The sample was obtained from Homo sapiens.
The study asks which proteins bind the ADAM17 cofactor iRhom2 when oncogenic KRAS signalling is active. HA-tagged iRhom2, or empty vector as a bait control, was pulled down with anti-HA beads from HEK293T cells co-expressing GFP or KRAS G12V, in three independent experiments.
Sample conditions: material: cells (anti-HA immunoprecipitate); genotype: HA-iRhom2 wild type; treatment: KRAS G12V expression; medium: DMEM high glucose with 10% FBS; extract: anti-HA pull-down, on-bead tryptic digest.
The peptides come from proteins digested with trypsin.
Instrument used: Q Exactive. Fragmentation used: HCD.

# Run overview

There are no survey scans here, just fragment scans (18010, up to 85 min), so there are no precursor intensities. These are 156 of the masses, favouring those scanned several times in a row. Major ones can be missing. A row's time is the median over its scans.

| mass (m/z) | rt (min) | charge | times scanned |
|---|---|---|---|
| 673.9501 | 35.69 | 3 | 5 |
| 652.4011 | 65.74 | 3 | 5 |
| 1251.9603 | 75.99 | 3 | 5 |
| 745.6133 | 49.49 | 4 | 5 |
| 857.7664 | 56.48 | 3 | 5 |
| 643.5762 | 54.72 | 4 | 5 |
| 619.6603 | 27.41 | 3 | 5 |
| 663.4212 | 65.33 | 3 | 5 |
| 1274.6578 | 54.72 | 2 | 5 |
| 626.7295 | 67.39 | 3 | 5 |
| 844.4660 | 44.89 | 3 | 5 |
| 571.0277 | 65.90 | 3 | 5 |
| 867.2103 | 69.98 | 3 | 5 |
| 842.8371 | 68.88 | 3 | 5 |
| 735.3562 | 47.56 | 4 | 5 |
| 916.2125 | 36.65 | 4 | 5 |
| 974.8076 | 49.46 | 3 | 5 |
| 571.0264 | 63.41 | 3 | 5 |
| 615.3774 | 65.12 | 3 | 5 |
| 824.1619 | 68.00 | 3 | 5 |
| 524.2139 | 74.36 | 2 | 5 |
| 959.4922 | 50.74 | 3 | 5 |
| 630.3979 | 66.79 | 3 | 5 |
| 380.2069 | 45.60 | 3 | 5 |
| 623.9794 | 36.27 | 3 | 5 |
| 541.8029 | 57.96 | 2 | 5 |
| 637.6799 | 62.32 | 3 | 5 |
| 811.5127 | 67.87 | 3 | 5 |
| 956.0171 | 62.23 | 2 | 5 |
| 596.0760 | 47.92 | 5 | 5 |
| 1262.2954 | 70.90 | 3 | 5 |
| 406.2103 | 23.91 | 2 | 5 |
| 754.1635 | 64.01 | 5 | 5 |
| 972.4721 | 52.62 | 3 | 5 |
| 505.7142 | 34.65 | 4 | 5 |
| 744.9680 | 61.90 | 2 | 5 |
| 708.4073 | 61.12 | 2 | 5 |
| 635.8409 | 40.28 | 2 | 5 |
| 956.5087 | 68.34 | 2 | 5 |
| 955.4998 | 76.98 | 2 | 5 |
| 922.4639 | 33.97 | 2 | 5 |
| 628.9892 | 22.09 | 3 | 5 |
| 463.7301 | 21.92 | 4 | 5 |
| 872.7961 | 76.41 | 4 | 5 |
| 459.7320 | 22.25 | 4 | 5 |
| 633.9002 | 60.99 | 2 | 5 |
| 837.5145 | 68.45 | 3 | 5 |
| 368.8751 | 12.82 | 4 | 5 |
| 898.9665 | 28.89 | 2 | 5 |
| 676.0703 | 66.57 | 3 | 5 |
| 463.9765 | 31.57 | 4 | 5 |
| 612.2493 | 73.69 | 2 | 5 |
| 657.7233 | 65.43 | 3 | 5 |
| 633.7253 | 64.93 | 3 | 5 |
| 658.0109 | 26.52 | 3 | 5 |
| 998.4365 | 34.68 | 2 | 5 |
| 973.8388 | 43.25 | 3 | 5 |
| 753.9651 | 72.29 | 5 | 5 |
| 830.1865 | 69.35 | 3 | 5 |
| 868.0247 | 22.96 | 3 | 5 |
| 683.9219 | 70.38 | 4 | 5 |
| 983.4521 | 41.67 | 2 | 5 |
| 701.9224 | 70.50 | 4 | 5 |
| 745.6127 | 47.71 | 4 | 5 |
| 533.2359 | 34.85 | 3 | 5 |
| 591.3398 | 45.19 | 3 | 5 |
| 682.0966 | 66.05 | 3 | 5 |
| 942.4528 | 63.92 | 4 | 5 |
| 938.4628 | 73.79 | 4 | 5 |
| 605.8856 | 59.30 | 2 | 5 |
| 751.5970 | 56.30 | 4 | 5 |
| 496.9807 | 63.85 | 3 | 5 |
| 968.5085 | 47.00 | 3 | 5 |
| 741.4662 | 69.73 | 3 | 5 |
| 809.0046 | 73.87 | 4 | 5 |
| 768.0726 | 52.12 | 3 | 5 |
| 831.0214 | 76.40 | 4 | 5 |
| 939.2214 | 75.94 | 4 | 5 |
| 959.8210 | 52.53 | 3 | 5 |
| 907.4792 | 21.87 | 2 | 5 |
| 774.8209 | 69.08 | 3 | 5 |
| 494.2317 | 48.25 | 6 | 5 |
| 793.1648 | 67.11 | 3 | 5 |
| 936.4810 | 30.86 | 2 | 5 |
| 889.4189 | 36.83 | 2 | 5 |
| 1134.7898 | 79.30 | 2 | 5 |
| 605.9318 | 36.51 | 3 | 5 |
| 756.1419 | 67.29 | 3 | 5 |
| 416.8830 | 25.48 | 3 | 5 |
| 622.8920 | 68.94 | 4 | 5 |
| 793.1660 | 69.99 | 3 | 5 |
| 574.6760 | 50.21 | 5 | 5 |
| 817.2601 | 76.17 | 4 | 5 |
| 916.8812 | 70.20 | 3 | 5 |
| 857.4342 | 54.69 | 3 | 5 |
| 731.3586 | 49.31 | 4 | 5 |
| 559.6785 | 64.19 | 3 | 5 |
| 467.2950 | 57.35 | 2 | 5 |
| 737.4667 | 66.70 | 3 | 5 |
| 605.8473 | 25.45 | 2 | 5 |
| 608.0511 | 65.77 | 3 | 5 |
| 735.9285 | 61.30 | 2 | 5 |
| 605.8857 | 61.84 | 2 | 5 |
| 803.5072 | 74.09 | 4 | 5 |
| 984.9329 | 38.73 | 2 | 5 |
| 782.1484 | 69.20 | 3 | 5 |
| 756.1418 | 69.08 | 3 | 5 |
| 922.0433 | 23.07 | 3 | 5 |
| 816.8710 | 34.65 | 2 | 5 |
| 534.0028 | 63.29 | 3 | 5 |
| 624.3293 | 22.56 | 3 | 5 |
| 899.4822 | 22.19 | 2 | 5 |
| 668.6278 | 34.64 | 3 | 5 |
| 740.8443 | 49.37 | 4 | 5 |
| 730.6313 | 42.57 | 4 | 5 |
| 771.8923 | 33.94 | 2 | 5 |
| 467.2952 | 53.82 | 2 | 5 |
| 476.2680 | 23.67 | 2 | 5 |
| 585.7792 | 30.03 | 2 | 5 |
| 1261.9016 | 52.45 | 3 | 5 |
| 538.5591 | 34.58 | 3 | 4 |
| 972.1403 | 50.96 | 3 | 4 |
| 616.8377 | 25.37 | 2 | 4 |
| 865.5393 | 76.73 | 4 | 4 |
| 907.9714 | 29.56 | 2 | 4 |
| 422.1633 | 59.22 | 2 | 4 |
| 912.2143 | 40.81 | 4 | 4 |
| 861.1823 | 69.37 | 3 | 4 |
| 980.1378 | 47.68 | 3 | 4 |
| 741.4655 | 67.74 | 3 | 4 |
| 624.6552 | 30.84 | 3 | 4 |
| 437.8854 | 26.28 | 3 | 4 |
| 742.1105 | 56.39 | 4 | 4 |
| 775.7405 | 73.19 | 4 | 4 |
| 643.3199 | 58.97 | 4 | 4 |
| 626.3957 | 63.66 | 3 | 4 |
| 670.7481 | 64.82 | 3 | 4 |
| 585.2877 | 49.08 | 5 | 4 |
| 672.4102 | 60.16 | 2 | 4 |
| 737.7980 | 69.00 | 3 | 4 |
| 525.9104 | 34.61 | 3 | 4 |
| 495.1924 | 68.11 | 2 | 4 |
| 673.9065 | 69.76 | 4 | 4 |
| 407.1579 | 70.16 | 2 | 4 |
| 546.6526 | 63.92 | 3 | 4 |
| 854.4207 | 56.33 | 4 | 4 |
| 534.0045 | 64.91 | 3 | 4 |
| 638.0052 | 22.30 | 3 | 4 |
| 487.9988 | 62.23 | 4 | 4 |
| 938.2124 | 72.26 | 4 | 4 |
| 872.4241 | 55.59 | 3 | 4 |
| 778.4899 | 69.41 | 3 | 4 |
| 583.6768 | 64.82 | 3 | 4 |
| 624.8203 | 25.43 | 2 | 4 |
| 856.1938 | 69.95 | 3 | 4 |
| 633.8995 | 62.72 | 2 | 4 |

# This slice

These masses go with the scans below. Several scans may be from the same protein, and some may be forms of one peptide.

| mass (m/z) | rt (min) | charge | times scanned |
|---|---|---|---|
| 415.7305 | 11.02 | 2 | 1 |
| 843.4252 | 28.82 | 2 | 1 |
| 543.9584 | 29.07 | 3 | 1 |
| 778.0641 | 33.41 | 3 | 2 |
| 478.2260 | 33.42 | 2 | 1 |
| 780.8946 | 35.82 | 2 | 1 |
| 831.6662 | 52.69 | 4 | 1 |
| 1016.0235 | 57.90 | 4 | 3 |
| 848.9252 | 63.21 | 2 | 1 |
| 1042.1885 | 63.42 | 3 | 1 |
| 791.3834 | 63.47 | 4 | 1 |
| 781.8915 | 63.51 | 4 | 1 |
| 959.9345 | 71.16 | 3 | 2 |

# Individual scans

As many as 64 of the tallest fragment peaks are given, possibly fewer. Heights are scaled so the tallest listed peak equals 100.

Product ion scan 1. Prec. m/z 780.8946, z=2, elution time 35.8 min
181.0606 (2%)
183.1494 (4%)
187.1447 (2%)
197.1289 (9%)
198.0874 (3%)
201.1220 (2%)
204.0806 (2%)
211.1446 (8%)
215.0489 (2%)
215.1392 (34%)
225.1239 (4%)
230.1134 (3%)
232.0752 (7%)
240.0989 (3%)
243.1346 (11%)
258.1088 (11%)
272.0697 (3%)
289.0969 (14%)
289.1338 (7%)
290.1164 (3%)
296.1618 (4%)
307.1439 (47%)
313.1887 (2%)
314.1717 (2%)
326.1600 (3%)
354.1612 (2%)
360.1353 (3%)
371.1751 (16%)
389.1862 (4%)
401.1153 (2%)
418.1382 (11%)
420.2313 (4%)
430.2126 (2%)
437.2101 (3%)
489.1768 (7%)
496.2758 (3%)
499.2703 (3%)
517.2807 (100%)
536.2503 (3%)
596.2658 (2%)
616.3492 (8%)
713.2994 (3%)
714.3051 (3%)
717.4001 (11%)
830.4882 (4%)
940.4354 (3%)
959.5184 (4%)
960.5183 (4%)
Assignments: 307.14 is y2; 420.23 is y3; 517.28 is y4; 616.35 is y5; 717.40 is y6; 830.49 is y7; 959.52 is y8; 243.13 is b2; 314.17 is b3; 289.13 is y2-H2O; 290.12 is y2-NH3; 499.27 is y4-H2O; 225.12 is b2-H2O; 296.16 is b3-H2O; 713.30 is b6-H2O; 215.14 is a2; 183.15 is PL-CO internal; 197.13 is VP internal; 201.12 is TV internal; 204.08 is AC[Carbamidomethyl]-CO internal; 211.14 is PL internal; 230.11 is QE-CO internal; 232.08 is AC[Carbamidomethyl] internal; 240.10 is QE-H2O internal; 258.11 is QE internal; 289.10 is C[Carbamidomethyl]Q internal; 360.14 is AC[Carbamidomethyl]Q internal; 371.18 is PLC[Carbamidomethyl] internal; 418.14 is C[Carbamidomethyl]QE internal; 489.18 is AC[Carbamidomethyl]QE internal; 960.52 is y8 13C
Putative peptide: ELAC[Carbamidomethyl]QEITVPLC[Carbamidomethyl]K
Assignment confidence: 0.99
Not ruled out: -
From: Frizzled-8 (FZD8, Q9H461)

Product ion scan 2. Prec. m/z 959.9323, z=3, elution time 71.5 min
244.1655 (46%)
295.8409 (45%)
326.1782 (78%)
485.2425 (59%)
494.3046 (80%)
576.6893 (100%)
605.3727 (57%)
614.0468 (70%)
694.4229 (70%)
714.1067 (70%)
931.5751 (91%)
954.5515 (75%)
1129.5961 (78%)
Assignments: none
Putative peptide: no confident match

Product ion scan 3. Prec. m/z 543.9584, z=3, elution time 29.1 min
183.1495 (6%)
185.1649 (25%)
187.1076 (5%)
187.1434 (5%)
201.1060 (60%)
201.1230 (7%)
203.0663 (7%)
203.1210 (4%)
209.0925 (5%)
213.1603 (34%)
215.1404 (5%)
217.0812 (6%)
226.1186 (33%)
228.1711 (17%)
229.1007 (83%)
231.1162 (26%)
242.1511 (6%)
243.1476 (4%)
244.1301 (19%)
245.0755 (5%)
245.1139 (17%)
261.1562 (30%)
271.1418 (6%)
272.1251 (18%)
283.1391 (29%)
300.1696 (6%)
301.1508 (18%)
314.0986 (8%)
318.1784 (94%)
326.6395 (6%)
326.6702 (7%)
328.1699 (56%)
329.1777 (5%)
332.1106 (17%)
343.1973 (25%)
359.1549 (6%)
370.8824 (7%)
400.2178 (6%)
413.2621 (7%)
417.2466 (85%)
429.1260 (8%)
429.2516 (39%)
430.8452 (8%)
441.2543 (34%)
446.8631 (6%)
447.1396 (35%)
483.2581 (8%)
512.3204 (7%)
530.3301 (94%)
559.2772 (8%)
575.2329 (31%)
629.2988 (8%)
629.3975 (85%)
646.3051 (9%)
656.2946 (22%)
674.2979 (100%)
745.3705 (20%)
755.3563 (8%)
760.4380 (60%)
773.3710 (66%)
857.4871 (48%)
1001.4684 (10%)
Assignments: 261.16 is y2; 318.18 is y3; 417.25 is y4; 530.33 is y5; 629.40 is y6; 760.44 is y7; 857.49 is y8; 429.25 is y8++; 228.17 is b2; 343.20 is b3; 559.28 is b5; 674.30 is b6; 773.37 is b7; 1001.47 is b9; 243.15 is y2-H2O; 244.13 is y2-NH3; 300.17 is y3-H2O; 301.15 is y3-NH3; 400.22 is y4-NH3; 656.29 is b6-H2O; 755.36 is b7-H2O; 646.31 is a6; 745.37 is a7; 185.16 is VL-CO internal; 201.11 is PM-CO internal; 203.07 is DS internal; 203.12 is MV-CO internal; 213.16 is VL internal; 217.08 is SE internal; 229.10 is PM internal; 231.12 is MV internal; 245.08 is ED internal; 271.14 is VGN internal; 314.10 is DSE-H2O internal; 328.17 is VPM internal; 332.11 is DSE internal; 441.25 is PMVL internal; 447.14 is DSED internal
Putative peptide: VKDSEDVPMVLVGNK
Assignment confidence: 0.99
Not ruled out: -
From: GTPase KRas (KRAS, P01116)

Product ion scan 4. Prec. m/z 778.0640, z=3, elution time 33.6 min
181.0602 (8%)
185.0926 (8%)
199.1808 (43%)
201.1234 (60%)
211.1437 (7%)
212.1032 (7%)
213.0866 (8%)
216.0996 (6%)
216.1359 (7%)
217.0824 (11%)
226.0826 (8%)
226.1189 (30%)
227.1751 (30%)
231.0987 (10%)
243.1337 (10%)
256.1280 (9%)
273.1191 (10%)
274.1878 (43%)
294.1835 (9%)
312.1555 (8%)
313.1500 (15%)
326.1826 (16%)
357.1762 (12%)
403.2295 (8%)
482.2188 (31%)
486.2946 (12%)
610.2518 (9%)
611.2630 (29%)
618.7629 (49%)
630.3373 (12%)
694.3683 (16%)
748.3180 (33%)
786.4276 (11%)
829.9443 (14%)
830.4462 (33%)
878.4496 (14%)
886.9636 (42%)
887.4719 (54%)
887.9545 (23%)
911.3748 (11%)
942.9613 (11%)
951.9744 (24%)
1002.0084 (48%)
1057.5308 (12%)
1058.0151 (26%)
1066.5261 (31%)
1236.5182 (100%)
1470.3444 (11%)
Assignments: 274.19 is y2; 403.23 is y3; 630.34 is y10++; 694.37 is y11++; 786.43 is y13++; 829.94 is y14++; 886.96 is y15++; 1002.01 is y17++; 1066.53 is y18++; 201.12 is b2; 878.45 is y15-NH3++; 942.96 is y16-NH3++; 1057.53 is y18-H2O++; 1058.02 is y18-NH3++; 312.16 is b3-H2O; 273.12 is NSA internal; 887.47 is y15++ 13C
Putative peptide: SLETENSALQLQ[Deamidated]VTEREEVR
Assignment confidence: 0.75
Not ruled out: SLETENSALQ[Deamidated]LQVTEREEVR, probability 0.10
From: Lamin-B1 (LMNB1, P20700), if the peptide is right

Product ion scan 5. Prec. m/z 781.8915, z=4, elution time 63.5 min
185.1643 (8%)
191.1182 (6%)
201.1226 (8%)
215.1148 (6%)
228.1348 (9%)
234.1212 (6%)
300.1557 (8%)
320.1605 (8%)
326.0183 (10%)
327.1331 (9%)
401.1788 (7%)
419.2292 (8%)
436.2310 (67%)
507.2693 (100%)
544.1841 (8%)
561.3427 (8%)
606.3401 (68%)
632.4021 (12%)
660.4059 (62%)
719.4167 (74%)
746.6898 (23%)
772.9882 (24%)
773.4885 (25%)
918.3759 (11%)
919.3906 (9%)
Assignments: 436.23 is y4; 507.27 is y5; 606.34 is y6; 719.42 is y7; 561.34 is b5; 660.41 is b6; 215.11 is y2-NH3; 228.13 is LN internal; 320.16 is TAF internal; 327.13 is PND internal; 419.23 is TAFV internal; 544.18 is PNDGC[Carbamidomethyl] internal
Putative peptide: KITAFVPNDGC[Carbamidomethyl]LNFIEENDEVLVAGFGR
Assignment confidence: 0.60
Not ruled out: -
From: Small ribosomal subunit protein uS12 (RPS23, P62266), if the peptide is right

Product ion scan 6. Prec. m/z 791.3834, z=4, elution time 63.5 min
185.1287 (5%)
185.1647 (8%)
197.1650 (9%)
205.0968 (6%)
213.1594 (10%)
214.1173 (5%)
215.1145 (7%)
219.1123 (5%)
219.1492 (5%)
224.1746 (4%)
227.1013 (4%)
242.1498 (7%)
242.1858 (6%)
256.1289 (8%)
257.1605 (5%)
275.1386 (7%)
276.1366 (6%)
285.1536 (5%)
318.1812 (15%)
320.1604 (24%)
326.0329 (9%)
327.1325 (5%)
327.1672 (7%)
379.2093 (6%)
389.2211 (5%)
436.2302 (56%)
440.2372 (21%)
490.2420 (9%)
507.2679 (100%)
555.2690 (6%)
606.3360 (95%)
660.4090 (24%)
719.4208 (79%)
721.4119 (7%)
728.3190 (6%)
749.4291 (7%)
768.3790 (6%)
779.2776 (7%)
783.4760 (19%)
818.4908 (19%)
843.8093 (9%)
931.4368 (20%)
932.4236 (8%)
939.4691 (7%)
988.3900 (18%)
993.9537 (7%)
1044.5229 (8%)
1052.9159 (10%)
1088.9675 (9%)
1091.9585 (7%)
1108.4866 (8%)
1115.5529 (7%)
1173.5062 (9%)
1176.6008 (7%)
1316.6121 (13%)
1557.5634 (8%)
Assignments: 379.21 is y3; 436.23 is y4; 507.27 is y5; 606.34 is y6; 719.42 is y7; 818.49 is y8; 1176.60 is y11; 242.19 is b2; 660.41 is b6; 993.95 is b17++; 1108.49 is b19++; 215.11 is y2-NH3; 490.24 is y5-NH3; 224.17 is b2-H2O; 185.16 is VL-CO internal; 205.10 is GF internal; 213.16 is VL internal; 219.11 is AF internal; 276.14 is AGF internal; 318.18 is AFV internal; 320.16 is TAF internal; 327.13 is PND internal
Putative peptide: KITAFVPNDGC[Carbamidomethyl]LNFIEENDEVLVAGFGR + a calcium ion in place of two protons (+37.947 Da) (site open)
Assignment confidence: 0.40
Not ruled out: -
From: Small ribosomal subunit protein uS12 (RPS23, P62266), if the peptide is right

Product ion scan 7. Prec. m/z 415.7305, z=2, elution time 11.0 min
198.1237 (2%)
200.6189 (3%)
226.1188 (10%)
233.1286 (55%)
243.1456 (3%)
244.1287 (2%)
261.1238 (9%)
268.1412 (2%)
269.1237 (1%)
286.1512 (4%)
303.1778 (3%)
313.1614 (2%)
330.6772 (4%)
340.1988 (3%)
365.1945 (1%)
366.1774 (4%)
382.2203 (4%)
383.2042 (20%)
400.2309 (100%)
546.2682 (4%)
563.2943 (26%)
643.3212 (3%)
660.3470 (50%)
Assignments: 303.18 is y2; 400.23 is y3; 563.29 is y4; 660.35 is y5; 330.68 is y5++; 286.15 is y2-NH3; 382.22 is y3-H2O; 383.20 is y3-NH3; 546.27 is y4-NH3; 643.32 is y5-NH3; 198.12 is PQ-CO internal; 226.12 is PQ internal; 233.13 is PY-CO internal; 261.12 is PY internal
Putative peptide: AVPYPQR
Assignment confidence: 0.99
Not ruled out: -
From: Beta-casein (CSN2, P02666, Bos taurus), a common contaminant

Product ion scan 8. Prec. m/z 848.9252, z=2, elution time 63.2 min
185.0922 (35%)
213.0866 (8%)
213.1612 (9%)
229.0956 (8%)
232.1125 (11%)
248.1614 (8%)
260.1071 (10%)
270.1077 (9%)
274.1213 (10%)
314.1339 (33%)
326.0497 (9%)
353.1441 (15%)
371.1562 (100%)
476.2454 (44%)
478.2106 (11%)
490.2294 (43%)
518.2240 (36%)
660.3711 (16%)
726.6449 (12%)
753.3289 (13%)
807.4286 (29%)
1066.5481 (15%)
Assignments: 248.16 is y2; 476.25 is y4; 660.37 is y6; 807.43 is y7; 1066.55 is y9; 185.09 is b2; 314.13 is b3; 371.16 is b4; 518.22 is b5; 353.14 is b4-H2O; 490.23 is a5; 232.11 is C[Carbamidomethyl]V-CO internal; 260.11 is C[Carbamidomethyl]V internal; 274.12 is LC[Carbamidomethyl] internal; 478.21 is GFLC[Carbamidomethyl] internal
Putative peptide: [Delta:H(2)C(2)]-TGEGFLC[Carbamidomethyl]VFAINNTK
Assignment confidence: 0.90
Not ruled out: -
From: GTPase KRas (KRAS, P01116) (or a close relative)

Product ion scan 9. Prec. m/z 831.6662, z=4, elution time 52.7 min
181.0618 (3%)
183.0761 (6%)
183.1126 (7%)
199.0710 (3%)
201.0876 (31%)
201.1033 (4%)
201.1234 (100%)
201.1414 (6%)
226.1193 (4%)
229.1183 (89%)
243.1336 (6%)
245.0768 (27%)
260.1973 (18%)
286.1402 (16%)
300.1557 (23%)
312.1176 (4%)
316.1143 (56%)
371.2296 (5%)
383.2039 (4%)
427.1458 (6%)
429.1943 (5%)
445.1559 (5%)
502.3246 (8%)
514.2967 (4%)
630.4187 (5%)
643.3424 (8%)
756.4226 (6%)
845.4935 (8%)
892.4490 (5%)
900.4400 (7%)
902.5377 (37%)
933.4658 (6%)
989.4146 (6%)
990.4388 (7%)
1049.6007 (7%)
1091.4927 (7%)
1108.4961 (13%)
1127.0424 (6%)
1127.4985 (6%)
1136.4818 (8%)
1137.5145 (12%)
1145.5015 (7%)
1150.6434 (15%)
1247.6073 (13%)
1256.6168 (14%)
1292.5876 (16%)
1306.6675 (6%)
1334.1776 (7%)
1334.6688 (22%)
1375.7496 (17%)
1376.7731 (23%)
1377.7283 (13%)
Assignments: none
Putative peptide: no peptide assigned

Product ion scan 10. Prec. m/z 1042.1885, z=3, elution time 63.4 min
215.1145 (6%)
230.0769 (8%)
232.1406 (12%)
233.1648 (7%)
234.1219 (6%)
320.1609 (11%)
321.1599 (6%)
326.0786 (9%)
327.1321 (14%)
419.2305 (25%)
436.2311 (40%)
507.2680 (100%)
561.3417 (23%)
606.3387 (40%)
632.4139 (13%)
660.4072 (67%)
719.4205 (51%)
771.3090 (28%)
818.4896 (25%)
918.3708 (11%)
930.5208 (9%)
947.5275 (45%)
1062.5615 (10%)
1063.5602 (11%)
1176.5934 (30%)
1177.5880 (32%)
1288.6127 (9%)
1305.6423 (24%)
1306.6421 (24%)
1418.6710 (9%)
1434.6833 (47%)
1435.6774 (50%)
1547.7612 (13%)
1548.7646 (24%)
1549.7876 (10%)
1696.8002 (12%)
Assignments: 232.14 is y2; 436.23 is y4; 507.27 is y5; 606.34 is y6; 719.42 is y7; 818.49 is y8; 947.53 is y9; 1062.56 is y10; 1176.59 is y11; 1305.64 is y12; 1434.68 is y13; 1547.76 is y14; 561.34 is b5; 660.41 is b6; 215.11 is y2-NH3; 1288.61 is y12-NH3; 632.41 is a6; 230.08 is ND internal; 320.16 is TAF internal; 327.13 is PND internal; 419.23 is TAFV internal; 1063.56 is y10 13C; 1177.59 is y11 13C; 1306.64 is y12 13C; 1435.68 is y13 13C
Putative peptide: KITAFVPNDGC[Carbamidomethyl]LNFIEENDEVLVAGFGR
Assignment confidence: 0.99
Not ruled out: -
From: Small ribosomal subunit protein uS12 (RPS23, P62266)

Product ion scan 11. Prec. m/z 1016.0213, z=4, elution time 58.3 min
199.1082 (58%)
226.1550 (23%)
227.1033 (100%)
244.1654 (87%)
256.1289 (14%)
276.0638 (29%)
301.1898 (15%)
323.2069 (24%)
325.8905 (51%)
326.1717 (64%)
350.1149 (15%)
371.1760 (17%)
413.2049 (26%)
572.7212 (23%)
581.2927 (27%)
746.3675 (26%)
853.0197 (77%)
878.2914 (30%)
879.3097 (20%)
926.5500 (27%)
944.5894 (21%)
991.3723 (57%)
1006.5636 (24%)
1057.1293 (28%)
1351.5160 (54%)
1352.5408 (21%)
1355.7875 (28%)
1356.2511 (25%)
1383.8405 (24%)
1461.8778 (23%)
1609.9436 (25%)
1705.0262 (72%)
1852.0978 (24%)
Assignments: none
Putative peptide: unassigned

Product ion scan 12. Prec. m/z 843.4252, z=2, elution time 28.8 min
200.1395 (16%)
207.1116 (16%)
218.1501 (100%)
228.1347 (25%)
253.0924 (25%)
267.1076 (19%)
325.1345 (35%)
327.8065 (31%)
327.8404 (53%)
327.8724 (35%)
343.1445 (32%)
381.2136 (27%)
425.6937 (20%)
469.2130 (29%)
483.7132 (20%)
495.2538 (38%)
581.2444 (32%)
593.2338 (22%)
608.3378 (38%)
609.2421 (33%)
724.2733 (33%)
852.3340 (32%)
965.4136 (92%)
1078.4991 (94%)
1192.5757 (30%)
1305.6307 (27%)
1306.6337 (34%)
Assignments: 218.15 is y2; 381.21 is y3; 495.25 is y4; 608.34 is y5; 343.14 is b3; 609.24 is b5; 724.27 is b6; 852.33 is b7; 965.41 is b8; 1078.50 is b9; 1305.63 is b11; 200.14 is y2-H2O; 325.13 is b3-H2O; 228.13 is LN internal; 253.09 is HD internal; 267.11 is EH internal; 1306.63 is b11 13C
Putative peptide: C[Pyro-carbamidomethyl]KAEHDQLLLNYAK
Assignment confidence: 0.70
Not ruled out: -
From: Lamin-B1 (LMNB1, P20700), if the peptide is right

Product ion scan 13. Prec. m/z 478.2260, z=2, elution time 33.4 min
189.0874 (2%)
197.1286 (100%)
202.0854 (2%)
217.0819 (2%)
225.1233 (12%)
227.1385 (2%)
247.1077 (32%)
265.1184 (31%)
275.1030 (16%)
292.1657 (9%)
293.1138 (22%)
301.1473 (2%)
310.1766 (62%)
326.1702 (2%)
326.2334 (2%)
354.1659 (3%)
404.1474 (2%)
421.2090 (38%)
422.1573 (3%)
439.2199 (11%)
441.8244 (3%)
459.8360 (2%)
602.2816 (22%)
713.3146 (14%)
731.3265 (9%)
Assignments: 310.18 is y2; 439.22 is y3; 602.28 is y4; 731.33 is y5; 225.12 is b2; 354.17 is b3; 292.17 is y2-H2O; 421.21 is y3-H2O; 713.31 is y5-H2O; 197.13 is a2; 326.17 is a3; 265.12 is EY-CO internal; 275.10 is EY-H2O internal; 293.11 is EY internal; 404.15 is EYE-H2O internal; 422.16 is EYE internal
Putative peptide: [Gln->pyro-Glu]-QIEYEYK
Assignment confidence: 0.99
Not ruled out: -
From: Lamin-B1 (LMNB1, P20700)

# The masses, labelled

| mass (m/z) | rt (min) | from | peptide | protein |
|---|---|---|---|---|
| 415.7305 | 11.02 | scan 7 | AVPYPQR | CSN2 of Bos taurus, a contaminant |
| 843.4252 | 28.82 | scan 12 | C[Pyro-carbamidomethyl]KAEHDQLLLNYAK (uncertain) | LMNB1, if the peptide is right |
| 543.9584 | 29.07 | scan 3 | VKDSEDVPMVLVGNK | KRAS |
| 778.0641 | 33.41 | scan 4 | SLETENSALQLQ[Deamidated]VTEREEVR (uncertain) | LMNB1, if the peptide is right |
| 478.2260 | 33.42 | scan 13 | [Gln->pyro-Glu]-QIEYEYK | LMNB1 |
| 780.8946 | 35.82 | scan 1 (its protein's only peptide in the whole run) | ELAC[Carbamidomethyl]QEITVPLC[Carbamidomethyl]K | FZD8 (rests on one peptide) |
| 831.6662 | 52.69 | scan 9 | unknown | - |
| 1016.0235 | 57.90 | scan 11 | unknown | - |
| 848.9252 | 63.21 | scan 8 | [Delta:H(2)C(2)]-TGEGFLC[Carbamidomethyl]VFAINNTK | KRAS (or a close relative) |
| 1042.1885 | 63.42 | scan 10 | KITAFVPNDGC[Carbamidomethyl]LNFIEENDEVLVAGFGR | RPS23 |
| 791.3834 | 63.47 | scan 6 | KITAFVPNDGC[Carbamidomethyl]LNFIEENDEVLVAGFGR, carrying a calcium ion in place of two protons (+37.947 Da) at an undetermined site (only a guess) | RPS23, if the peptide is right |
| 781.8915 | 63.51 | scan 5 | KITAFVPNDGC[Carbamidomethyl]LNFIEENDEVLVAGFGR (uncertain) | RPS23, if the peptide is right |
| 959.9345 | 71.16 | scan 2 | unknown | - |

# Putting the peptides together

- Scans 3 and 8: 2 peptides of GTPase KRas (KRAS, P01116). These scans cover residues 74-88 and 103-117 of its 189 residues. 1 of the peptides could also come from a close relative.